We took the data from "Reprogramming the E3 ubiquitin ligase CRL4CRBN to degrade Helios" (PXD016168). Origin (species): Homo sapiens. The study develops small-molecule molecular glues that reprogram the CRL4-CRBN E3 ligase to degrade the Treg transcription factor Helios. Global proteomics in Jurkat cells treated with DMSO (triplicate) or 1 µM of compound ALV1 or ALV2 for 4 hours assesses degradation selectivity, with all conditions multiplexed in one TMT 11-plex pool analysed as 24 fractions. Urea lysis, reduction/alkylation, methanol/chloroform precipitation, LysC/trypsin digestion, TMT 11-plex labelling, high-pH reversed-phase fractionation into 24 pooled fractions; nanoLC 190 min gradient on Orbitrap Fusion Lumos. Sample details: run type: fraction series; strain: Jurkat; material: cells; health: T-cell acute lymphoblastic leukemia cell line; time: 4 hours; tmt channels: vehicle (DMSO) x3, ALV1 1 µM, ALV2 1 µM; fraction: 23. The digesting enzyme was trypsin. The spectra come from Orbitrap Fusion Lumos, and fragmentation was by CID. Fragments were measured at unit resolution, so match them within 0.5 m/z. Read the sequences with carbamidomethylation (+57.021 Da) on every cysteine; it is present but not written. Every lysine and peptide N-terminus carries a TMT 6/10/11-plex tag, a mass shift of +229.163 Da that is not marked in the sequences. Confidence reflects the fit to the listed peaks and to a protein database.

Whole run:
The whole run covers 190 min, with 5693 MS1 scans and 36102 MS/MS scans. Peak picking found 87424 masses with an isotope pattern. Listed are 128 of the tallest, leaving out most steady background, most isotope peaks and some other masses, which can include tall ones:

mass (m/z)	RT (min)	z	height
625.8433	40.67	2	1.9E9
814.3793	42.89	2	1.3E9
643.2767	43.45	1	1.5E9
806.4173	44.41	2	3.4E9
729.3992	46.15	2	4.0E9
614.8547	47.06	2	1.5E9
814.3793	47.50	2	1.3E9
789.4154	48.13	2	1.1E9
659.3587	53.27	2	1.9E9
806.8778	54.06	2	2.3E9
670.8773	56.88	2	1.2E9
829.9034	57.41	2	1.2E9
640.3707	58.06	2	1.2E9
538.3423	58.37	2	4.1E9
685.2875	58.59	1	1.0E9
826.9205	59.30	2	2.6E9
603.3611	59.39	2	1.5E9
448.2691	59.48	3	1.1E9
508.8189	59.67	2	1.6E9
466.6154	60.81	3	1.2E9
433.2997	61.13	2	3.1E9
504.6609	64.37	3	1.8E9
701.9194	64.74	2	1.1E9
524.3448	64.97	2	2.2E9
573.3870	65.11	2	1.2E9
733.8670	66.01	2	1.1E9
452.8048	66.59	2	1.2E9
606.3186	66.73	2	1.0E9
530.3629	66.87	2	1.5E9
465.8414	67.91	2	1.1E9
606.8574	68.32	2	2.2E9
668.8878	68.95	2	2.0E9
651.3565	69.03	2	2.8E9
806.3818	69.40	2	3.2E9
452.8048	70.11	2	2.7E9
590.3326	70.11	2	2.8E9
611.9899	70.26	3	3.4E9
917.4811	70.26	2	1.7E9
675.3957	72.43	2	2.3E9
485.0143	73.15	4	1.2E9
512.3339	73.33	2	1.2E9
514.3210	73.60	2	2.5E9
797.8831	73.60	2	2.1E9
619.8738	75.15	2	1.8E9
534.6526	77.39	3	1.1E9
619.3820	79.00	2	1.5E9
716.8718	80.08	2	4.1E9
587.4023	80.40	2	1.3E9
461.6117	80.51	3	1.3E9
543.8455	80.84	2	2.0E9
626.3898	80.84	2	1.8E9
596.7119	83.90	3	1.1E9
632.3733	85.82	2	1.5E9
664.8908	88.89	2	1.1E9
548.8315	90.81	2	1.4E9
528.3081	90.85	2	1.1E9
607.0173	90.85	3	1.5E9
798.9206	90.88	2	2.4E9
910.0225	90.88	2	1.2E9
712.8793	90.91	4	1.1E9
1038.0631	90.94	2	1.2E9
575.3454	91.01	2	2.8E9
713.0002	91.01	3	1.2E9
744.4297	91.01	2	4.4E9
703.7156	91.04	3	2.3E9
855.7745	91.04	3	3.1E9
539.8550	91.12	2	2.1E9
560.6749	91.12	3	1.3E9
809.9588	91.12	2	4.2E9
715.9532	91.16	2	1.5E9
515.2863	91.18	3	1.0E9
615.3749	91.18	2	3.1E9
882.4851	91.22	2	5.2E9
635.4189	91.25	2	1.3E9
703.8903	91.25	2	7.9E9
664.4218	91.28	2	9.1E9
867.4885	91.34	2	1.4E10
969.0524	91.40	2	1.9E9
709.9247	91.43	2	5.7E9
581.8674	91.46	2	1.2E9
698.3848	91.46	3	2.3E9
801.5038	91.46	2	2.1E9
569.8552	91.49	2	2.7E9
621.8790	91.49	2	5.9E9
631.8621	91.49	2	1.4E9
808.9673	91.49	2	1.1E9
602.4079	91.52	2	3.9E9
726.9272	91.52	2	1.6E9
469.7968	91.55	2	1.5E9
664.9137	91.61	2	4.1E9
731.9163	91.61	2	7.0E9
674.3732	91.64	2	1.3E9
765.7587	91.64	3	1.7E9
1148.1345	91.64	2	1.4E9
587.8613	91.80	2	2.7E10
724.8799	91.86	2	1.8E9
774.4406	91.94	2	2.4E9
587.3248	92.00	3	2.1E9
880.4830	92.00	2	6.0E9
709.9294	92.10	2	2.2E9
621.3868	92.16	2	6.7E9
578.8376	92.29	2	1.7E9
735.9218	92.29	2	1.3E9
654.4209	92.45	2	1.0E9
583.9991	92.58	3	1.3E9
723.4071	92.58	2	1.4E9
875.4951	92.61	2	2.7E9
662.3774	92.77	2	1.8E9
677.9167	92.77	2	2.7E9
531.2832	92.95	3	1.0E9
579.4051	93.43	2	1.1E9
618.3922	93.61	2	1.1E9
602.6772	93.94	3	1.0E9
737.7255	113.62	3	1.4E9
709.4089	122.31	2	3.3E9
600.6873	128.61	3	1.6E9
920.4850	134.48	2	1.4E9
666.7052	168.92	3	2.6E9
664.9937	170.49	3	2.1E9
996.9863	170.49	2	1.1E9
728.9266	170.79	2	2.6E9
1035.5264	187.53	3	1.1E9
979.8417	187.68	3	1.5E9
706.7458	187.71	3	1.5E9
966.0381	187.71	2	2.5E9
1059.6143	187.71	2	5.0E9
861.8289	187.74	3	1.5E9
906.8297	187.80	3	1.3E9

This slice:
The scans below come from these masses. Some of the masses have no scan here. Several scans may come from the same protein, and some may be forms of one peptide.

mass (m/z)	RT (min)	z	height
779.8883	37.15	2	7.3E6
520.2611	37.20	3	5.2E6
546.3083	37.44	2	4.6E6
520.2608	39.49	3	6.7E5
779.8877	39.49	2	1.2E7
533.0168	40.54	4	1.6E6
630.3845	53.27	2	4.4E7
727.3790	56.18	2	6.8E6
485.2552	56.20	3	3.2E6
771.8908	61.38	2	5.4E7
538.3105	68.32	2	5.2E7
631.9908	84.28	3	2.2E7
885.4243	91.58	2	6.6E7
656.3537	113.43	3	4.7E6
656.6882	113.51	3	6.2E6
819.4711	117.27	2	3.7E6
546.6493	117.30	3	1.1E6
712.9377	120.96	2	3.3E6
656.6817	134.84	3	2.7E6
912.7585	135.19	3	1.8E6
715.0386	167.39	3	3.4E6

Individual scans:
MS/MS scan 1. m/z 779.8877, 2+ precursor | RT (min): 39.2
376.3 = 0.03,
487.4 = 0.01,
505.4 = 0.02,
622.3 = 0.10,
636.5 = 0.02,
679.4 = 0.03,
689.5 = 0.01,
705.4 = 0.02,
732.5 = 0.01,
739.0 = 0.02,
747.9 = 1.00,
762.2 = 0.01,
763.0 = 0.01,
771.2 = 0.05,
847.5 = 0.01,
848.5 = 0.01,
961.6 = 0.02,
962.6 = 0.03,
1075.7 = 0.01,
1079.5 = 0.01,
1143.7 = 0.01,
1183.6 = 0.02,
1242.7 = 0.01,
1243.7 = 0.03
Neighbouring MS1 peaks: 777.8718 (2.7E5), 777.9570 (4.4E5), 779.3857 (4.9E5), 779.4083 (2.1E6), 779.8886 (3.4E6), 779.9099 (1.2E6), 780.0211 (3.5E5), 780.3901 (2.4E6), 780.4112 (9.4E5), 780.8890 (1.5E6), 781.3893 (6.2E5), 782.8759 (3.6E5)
Proposed sequence: SVAM[Oxidation]CEMEK [0.85] / SVAMCEM[Oxidation]EK [0.15]
The doubt is over which residue is modified.
Protein: Rho-associated protein kinase 1 (ROCK1, Q13464)
Ion assignments under the best match:
622.3 y8(2+)
771.2 p-18(2+)
376.3 y1
505.4 y2
1183.6 b8
636.5 y3

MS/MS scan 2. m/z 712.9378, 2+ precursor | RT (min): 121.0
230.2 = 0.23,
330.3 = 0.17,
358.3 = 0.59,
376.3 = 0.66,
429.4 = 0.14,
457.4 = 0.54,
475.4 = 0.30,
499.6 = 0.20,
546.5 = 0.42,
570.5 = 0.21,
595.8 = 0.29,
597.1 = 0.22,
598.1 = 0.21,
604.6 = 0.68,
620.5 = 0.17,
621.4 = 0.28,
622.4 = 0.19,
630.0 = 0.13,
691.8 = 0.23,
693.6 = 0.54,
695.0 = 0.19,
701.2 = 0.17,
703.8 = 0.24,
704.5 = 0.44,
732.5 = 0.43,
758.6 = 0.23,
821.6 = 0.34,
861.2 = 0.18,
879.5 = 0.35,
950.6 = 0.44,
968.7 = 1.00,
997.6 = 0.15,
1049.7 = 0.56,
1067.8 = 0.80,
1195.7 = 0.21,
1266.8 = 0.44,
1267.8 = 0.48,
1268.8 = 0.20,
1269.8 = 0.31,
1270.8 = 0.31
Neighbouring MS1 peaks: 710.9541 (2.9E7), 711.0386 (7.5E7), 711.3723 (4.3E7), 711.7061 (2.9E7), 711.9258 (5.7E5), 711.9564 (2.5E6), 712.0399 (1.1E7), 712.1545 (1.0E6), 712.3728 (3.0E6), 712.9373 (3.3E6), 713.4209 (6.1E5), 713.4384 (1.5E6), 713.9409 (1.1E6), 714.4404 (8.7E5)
Proposed sequence: QVFQFAVK [0.99]
Protein: Histone-lysine N-methyltransferase EZH1 (EZH1, Q92800)
Ion assignments:
968.7 y6
1067.8 y7
604.6 b3
376.3 y1
358.3 b1
1049.7 b7
457.4 b2
693.6 y4
950.6 b6
732.5 b4
546.5 y3
879.5 b5
821.6 y5
475.4 y2
703.8 p-18(2+)
330.3 a1
429.4 a2

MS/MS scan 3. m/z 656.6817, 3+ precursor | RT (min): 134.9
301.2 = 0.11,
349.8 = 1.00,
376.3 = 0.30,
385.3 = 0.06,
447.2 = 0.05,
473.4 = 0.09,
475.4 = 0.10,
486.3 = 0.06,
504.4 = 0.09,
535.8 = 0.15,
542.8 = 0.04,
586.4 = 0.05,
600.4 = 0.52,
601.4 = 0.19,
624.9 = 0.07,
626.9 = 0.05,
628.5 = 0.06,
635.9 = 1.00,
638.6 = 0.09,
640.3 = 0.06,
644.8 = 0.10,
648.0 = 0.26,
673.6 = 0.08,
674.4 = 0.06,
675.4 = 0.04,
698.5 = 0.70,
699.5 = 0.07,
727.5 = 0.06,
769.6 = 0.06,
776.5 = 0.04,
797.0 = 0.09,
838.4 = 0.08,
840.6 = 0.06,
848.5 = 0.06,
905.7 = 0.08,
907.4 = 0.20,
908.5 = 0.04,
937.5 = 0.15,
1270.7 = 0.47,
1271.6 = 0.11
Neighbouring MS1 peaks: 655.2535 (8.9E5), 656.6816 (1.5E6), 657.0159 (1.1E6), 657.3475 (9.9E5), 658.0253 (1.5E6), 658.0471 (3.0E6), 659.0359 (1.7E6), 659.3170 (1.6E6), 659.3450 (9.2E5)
Proposed sequence: N[Deamidated]GLNFMYEAPPGAK [0.80] / NGLN[Deamidated]FMYEAPPGAK [0.10]
The doubt is over which residue is modified.
Protein: Corepressor interacting with RBPJ 1 (CIR1, Q86X95)
Ion assignments under the best match:
635.9 b9(2+)
349.8 y5(2+)
698.5 y5
600.4 b8(2+)
1270.7 b9
376.3 y1
907.4 b6
535.8 b7(2+)
1271.6 b9 iso1
301.2 y4(2+)
797.0 b13(2+)
504.4 y3
699.5 y5 iso1
486.3 y3-18
769.6 y6
727.5 y11(2+)
447.2 y2
626.9 b9-18(2+)
908.5 b6 iso1
776.5 b5

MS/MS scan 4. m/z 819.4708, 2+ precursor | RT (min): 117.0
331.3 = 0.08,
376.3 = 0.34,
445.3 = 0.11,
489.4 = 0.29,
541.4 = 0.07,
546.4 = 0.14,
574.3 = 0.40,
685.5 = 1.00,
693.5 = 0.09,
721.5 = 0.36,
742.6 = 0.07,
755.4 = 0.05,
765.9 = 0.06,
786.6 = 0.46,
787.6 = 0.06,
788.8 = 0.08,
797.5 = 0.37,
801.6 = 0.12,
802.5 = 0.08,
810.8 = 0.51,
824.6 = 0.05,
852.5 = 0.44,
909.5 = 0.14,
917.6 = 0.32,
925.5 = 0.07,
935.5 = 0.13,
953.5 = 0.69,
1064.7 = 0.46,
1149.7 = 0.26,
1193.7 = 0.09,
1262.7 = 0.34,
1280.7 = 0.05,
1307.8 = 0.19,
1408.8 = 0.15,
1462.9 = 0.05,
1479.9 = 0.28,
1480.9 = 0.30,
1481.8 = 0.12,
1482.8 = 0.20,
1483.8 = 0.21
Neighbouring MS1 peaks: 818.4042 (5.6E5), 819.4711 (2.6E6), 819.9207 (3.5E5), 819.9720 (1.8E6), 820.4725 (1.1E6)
Proposed sequence: TNEFMTPVLK [0.99]
Protein: Ubiquitin-like-conjugating enzyme ATG10 (ATG10, Q9H0Y0)
Ion assignments:
685.5 y4
953.5 b6
810.8 p-18(2+)
1064.7 y7
786.6 y5
852.5 b5
574.3 b3
721.5 b4
1262.7 b9
376.3 y1
917.6 y6
489.4 y2
1149.7 b8
1307.8 y9
546.4 a3
935.5 b6-18
445.3 b2
693.5 a4
1193.7 y8
331.3 b1
925.5 a6
787.6 y5 iso1
824.6 a5

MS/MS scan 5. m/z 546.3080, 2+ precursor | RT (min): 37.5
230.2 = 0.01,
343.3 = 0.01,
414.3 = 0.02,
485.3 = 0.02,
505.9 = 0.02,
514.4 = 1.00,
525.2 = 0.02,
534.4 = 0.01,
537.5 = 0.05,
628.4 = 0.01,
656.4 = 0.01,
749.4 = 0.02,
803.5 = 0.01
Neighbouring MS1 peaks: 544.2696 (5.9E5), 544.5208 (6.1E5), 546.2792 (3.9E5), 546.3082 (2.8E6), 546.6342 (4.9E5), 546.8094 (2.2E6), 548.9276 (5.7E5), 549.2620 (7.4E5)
Proposed sequence: LAEIM[Oxidation]NR [0.90]
Protein: Rho-associated protein kinase 1 (ROCK1, Q13464) (or a close relative)
Ion assignments:
537.5 p-18(2+)
414.3 b2
343.3 b1
656.4 b4
803.5 b5

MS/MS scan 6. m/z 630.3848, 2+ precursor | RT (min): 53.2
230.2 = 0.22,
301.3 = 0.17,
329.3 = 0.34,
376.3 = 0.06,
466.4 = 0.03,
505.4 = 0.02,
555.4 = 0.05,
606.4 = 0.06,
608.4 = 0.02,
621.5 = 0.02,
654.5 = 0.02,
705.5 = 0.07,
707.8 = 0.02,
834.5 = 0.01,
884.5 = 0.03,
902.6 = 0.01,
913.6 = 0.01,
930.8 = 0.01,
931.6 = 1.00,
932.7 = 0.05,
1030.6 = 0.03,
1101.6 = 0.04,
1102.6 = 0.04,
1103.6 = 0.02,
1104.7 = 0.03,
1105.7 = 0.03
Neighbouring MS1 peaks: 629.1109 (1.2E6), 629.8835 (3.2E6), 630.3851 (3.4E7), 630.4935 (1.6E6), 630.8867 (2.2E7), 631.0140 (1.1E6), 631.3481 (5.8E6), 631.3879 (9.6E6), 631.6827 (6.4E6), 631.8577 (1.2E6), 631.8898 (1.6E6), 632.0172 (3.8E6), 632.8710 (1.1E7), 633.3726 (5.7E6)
Proposed sequence: VPEVTEK [0.99]
Protein: Protein cholesin (CHLSN, Q9BRJ6)
Ion assignments:
931.6 y6
329.3 b1
301.3 a1
705.5 y4
606.4 y3
376.3 y1
932.7 y6 iso1
555.4 b3
884.5 b6
466.4 y6(2+)
505.4 y2
654.5 b4
913.6 y6-18
834.5 y5

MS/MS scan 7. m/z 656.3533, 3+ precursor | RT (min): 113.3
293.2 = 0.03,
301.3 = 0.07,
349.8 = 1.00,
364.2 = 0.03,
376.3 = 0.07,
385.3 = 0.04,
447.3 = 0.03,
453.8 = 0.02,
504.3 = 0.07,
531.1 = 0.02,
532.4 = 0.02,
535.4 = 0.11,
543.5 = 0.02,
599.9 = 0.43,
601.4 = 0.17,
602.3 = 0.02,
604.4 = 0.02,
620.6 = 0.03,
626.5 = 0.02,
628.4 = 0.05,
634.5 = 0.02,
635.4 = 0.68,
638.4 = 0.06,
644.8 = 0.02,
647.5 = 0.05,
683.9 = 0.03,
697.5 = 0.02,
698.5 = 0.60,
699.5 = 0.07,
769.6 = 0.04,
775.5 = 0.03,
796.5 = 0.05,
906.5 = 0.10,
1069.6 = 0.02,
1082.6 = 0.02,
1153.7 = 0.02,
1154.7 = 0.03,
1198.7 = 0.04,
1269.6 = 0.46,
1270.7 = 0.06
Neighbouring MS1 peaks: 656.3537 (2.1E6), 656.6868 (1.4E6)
Proposed sequence: NGLNFMYEAPPGAK [0.99]
Protein: Corepressor interacting with RBPJ 1 (CIR1, Q86X95)
Ion assignments:
349.8 y5(2+)
635.4 b9(2+)
698.5 y5
1269.6 b9
599.9 b8(2+)
601.4 y4
535.4 b7(2+)
906.5 b6
301.3 y4(2+)
376.3 y1
504.3 y3
699.5 y5 iso1
1270.7 b9 iso1
796.5 b13(2+)
628.4 b4
1198.7 b8
385.3 y6(2+)
769.6 y6
775.5 b5
447.3 y2
683.9 b10(2+)
626.5 b9-18(2+)
602.3 y4 iso1
1069.6 b7

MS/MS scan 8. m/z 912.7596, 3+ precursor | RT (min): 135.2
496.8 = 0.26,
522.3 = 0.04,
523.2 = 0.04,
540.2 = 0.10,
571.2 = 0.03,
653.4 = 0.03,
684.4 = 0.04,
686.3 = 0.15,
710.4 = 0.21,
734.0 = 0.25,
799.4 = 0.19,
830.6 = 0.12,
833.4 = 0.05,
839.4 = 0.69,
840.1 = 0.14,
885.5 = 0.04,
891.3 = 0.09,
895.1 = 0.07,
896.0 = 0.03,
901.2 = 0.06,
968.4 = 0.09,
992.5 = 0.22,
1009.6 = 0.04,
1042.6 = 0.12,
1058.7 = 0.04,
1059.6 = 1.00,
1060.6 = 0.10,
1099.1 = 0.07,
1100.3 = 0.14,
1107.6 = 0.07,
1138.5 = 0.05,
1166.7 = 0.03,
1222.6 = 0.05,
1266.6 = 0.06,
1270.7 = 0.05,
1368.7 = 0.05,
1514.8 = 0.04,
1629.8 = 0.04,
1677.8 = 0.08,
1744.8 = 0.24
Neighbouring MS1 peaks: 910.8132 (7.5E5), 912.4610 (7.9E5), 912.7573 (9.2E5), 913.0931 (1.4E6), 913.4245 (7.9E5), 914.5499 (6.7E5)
Proposed sequence: EPLDDLFPNDEDDPGQGIQQQH [0.99]
Protein: Kinesin light chain 1 (KLC1, Q07866)
Ion assignments:
1059.6 b7
839.4 y15(2+)
496.8 y9(2+)
734.0 y13(2+)
1744.8 b13
992.5 y9
710.4 y6
799.4 b5
1042.6 b17(2+)
830.6 y15-18(2+)
1060.6 b7 iso1
540.2 y4
1677.8 y15
1099.1 b18(2+)
1107.6 y10
1270.7 b9
1222.6 y11
1368.7 b10-17
1629.8 b12
523.2 y4-17
522.3 y4-18
684.4 b4
1514.8 b11
653.4 y5

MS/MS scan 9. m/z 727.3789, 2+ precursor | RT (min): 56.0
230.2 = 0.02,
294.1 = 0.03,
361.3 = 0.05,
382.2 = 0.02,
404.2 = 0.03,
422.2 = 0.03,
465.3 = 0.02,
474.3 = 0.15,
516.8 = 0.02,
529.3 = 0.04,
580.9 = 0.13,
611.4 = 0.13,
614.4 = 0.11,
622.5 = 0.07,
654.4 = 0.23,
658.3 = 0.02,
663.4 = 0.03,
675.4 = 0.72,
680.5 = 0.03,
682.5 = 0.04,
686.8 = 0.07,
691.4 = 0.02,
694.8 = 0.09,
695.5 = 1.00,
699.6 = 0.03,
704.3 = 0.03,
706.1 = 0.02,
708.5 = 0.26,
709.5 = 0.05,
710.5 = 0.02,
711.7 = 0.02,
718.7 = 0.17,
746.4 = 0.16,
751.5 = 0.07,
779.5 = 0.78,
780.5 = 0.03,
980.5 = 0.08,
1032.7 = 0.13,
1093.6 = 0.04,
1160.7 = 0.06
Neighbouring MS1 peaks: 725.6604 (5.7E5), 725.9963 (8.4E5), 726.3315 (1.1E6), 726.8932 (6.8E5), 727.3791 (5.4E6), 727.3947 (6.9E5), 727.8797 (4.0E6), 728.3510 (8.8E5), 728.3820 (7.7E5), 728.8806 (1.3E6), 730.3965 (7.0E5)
Proposed sequence: MLPHAPGVQM[Oxidation]Q [0.99]
Protein: Histone deacetylase 1 (HDAC1, Q13547) (or a close relative)
Ion assignments:
779.5 b5
675.4 y6
708.5 b4
654.4 b10(2+)
718.7 p-18(2+)
746.4 y7
474.3 b2
580.9 b9(2+)
1032.7 b8
980.5 y9
751.5 a5
1160.7 b9
361.3 b1
709.5 b4 iso1
1093.6 y10
294.1 y2
680.5 a4
404.2 y3-18
780.5 b5 iso1
422.2 y3
691.4 b4-17
658.3 y6-17

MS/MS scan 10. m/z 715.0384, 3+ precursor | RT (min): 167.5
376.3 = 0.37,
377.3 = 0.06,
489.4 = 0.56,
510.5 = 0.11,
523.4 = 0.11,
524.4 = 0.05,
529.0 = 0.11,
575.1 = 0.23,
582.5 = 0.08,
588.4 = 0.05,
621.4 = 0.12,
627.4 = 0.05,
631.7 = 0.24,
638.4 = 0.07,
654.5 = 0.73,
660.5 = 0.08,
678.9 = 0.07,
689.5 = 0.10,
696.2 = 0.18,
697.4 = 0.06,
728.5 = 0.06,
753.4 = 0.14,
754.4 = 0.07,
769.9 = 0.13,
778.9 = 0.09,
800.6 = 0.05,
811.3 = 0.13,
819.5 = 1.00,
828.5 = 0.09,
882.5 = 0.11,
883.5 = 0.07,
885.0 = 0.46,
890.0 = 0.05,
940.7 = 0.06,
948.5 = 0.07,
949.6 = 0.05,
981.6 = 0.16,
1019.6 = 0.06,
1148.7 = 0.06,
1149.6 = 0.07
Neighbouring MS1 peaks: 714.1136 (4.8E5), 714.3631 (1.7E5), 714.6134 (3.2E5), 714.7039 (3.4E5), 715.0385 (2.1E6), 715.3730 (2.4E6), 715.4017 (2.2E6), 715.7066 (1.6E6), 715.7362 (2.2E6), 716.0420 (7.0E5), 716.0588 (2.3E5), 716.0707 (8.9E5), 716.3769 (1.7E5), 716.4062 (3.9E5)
Proposed sequence: GQVM[Oxidation]SSLAELEDDFK [0.99]
Protein: Interleukin-32 (IL32, P24001)
Ion assignments:
376.3 y1
631.7 b10(2+)
575.1 b9(2+)
696.2 b11(2+)
753.4 y4
811.3 b13(2+)
621.4 y3-17
882.5 y5
510.5 b8(2+)
523.4 y2
689.5 y10-18(2+)
754.4 y4 iso1
883.5 y5 iso1
948.5 b7
638.4 y3
1148.7 b9
1019.6 b8
949.6 b7 iso1
524.4 y2 iso1

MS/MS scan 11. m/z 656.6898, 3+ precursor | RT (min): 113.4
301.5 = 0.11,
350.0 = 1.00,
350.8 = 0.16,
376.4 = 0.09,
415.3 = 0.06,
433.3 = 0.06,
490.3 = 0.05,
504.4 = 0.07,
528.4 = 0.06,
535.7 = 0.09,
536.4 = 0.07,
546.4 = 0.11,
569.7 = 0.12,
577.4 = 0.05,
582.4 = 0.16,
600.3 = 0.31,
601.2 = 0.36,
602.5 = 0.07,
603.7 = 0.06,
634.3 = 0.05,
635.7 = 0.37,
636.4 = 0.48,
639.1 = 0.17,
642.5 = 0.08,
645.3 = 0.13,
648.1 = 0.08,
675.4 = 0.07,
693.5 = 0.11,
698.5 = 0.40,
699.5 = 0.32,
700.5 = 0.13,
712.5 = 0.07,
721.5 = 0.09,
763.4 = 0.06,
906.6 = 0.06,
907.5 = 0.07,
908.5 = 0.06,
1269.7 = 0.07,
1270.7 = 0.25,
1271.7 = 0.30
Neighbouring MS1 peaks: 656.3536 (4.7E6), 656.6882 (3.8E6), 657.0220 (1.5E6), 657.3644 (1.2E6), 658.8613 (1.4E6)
Proposed sequence: NGLNFMYEAPPGAK selected as M+1 [0.50] / N[Deamidated]GLNFMYEAPPGAK [0.15]
Either deamidation, or the instrument picked a heavier isotope.
Protein: Corepressor interacting with RBPJ 1 (CIR1, Q86X95), if the peptide is right
Ion assignments under the best match:
350.0 y5(2+)
698.5 y5
635.7 b9(2+)
601.2 y4
600.3 b8(2+)
301.5 y4(2+)
535.7 b7(2+)
376.4 y1
504.4 y3
1269.7 b9
906.6 b6

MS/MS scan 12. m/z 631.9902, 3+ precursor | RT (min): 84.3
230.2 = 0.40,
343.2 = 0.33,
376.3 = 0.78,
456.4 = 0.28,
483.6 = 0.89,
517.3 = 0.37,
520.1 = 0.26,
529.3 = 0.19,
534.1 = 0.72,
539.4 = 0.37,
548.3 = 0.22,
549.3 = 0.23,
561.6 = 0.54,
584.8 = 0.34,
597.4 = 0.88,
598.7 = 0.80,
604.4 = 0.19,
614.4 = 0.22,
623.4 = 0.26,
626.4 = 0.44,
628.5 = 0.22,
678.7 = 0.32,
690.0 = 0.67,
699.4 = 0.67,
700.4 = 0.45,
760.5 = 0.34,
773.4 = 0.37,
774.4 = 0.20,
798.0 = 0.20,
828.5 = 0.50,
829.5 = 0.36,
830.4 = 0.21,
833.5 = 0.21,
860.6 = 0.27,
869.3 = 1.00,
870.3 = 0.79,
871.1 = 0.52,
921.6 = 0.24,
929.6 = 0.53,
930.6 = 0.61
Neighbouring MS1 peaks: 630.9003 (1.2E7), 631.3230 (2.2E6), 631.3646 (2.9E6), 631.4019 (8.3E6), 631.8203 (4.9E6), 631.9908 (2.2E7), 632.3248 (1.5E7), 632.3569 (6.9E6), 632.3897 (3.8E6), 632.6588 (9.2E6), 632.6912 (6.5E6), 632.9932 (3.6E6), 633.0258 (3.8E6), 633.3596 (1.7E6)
Proposed sequence: DIWEGVHECYK [0.99]
Protein: Ubiquitin-like-conjugating enzyme ATG10 (ATG10, Q9H0Y0)
Ion assignments:
483.6 y5(2+)
598.7 b8(2+)
376.3 y1
534.1 b7(2+)
699.4 y3
561.6 y7(2+)
929.6 b6
828.5 y4
539.4 y2
773.4 b4
517.3 y10(3+)
678.7 b9(2+)
456.4 b6-18(2+)
774.4 b4 iso1

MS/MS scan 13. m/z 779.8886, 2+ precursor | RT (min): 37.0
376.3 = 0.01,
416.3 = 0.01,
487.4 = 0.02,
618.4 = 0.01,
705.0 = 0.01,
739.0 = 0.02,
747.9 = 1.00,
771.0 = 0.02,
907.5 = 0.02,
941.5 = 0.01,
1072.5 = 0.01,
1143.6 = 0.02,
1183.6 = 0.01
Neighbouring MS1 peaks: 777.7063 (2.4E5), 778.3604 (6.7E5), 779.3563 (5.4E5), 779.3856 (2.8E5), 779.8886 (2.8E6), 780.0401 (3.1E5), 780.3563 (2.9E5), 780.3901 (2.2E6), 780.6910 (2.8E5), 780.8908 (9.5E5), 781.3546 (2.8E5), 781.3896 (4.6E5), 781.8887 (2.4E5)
Proposed sequence: SVAMCEM[Oxidation]EK [0.90]
Protein: Rho-associated protein kinase 1 (ROCK1, Q13464)
Ion assignments:
771.0 p-18(2+)
907.5 b6
376.3 y1
416.3 b2
618.4 b4
1183.6 b8

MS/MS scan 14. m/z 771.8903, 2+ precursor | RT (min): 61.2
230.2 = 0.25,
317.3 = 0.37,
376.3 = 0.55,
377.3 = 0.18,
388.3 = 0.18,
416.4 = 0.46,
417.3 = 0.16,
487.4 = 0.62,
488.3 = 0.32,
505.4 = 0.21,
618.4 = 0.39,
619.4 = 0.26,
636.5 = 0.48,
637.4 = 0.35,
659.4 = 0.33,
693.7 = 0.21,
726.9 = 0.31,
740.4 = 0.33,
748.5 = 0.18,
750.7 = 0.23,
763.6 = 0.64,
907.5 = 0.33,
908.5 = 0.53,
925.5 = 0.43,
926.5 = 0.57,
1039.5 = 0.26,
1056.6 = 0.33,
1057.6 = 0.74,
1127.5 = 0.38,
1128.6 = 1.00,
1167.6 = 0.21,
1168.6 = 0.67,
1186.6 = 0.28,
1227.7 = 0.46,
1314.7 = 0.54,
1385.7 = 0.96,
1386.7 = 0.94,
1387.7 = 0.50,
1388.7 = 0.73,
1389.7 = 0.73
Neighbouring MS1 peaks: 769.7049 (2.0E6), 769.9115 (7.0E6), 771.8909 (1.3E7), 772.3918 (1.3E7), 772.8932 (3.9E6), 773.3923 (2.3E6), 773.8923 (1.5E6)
Relative to scan 1, this peptide measures about 15.99 Da lighter. Recurring here: that scan's y1, y2 and y3. Shifted by that mass: that scan's b8 to 1167.6.
Proposed sequence: SVAMCEMEK [0.99]
Protein: Rho-associated protein kinase 1 (ROCK1, Q13464)
Ion assignments:
487.4 b3
376.3 y1
636.5 y3
416.4 b2
925.5 y5
618.4 b4
1127.5 y7
317.3 b1
907.5 b6
1056.6 y6
1039.5 y6-17
505.4 y2
1167.6 b8
748.5 y4-17
388.3 a2
377.3 y1 iso1
417.3 b2 iso1

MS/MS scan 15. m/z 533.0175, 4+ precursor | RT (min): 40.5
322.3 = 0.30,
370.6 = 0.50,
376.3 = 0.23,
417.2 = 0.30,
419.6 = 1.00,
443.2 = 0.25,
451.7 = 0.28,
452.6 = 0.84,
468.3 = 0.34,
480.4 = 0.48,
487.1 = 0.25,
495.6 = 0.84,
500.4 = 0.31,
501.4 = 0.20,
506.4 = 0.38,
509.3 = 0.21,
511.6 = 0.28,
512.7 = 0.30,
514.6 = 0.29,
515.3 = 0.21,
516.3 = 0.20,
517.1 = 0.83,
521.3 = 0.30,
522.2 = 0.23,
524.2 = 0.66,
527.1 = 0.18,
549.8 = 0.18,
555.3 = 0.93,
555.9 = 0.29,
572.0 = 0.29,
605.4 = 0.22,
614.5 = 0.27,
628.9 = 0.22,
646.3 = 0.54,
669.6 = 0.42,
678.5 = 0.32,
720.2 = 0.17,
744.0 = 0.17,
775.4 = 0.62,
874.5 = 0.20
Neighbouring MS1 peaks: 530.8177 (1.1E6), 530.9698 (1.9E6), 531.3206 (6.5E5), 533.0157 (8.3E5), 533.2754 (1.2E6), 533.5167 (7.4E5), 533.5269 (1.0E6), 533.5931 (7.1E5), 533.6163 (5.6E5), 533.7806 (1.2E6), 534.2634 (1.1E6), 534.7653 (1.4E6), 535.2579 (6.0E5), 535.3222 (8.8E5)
Proposed sequence: LHYMQESPGTSHPM[Oxidation]LR [0.90]
Protein: Guanine nucleotide exchange protein SMCR8 (SMCR8, Q8TEV9)
Ion assignments:
480.4 b2
506.4 y9(2+)
678.5 y12(2+)
322.3 b3(2+)
417.2 y3-18
451.7 b5(2+)
614.5 y11(2+)
605.4 y11-18(2+)
515.3 y4-17
874.5 a5
549.8 y10(2+)
744.0 y13(2+)

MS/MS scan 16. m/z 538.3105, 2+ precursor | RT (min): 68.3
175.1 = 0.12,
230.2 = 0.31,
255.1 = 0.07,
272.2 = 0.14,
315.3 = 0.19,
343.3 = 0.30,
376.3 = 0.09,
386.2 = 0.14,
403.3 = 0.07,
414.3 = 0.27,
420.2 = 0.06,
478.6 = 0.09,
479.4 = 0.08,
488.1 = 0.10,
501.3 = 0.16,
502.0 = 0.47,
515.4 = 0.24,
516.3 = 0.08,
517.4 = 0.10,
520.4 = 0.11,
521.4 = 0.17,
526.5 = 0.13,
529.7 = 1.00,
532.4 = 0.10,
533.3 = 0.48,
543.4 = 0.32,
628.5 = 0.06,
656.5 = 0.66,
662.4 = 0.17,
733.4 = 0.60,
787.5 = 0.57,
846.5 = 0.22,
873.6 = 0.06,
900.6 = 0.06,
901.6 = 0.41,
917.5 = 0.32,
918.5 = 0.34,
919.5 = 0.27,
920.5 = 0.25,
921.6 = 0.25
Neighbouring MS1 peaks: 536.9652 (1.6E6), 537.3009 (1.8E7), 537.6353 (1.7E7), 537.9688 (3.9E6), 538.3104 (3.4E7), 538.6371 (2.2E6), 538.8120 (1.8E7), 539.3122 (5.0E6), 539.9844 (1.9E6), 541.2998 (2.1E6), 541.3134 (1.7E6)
Relative to scan 5, this peptide measures about 15.99 Da lighter. The peaks in common include scan 5's b1, b2 and b4. Shifted by that mass: that scan's b5 to 787.5.
Proposed sequence: LAEIMNR [0.99]
Protein: Rho-associated protein kinase 1 (ROCK1, Q13464) (or a close relative)
Ion assignments:
529.7 p-18(2+)
656.5 b4
733.4 y6
787.5 b5
533.3 y4
901.6 b6
543.4 b3
343.3 b1
414.3 b2
515.4 a3
315.3 a1
662.4 y5
386.2 a2
272.2 y2-17
175.1 y1
403.3 y3-17
628.5 a4
420.2 y3
873.6 a6

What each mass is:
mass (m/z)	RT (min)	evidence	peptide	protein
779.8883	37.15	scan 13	SVAMCEM[Oxidation]EK	ROCK1
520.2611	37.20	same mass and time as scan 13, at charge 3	SVAMCEM[Oxidation]EK	ROCK1
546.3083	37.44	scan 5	LAEIM[Oxidation]NR	ROCK1 (or a close relative)
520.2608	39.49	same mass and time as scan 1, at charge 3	SVAM[Oxidation]CEMEK (site uncertain)	ROCK1
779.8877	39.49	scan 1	SVAM[Oxidation]CEMEK (site uncertain)	ROCK1
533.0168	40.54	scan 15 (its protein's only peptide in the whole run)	LHYMQESPGTSHPM[Oxidation]LR	SMCR8 (rests on one peptide)
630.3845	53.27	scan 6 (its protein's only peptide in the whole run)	VPEVTEK	CHLSN (rests on one peptide)
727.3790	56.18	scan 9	MLPHAPGVQM[Oxidation]Q	HDAC1 (or a close relative)
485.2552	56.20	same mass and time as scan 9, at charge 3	MLPHAPGVQM[Oxidation]Q	HDAC1 (or a close relative)
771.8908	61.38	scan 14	SVAMCEMEK	ROCK1
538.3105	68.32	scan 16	LAEIMNR	ROCK1 (or a close relative)
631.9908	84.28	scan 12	DIWEGVHECYK	ATG10
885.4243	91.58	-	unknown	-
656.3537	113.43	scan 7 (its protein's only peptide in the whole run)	NGLNFMYEAPPGAK	CIR1 (rests on one peptide)
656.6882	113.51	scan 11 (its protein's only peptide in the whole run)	NGLNFMYEAPPGAK selected as M+1 (uncertain)	CIR1, if the peptide is right (rests on one peptide)
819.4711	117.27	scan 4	TNEFMTPVLK	ATG10
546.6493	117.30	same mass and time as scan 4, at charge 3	TNEFMTPVLK	ATG10
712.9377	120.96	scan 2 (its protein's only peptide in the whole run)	QVFQFAVK	EZH1 (rests on one peptide)
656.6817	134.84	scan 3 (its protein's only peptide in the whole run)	N[Deamidated]GLNFMYEAPPGAK (site uncertain)	CIR1 (rests on one peptide)
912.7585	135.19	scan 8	EPLDDLFPNDEDDPGQGIQQQH	KLC1
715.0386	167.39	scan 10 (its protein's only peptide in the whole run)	GQVM[Oxidation]SSLAELEDDFK	IL32 (rests on one peptide)

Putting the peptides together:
- Scans 1, 5, 13, 14 and 16: 2 peptides of Rho-associated protein kinase 1 (ROCK1, Q13464). These scans cover residues 710-718 and 1006-1012 of its 1354 residues. 1 of the peptides could also come from a close relative.
- Scans 4 and 12: 2 peptides of Ubiquitin-like-conjugating enzyme ATG10 (ATG10, Q9H0Y0). These scans cover residues 127-137 and 168-177 of its 220 residues.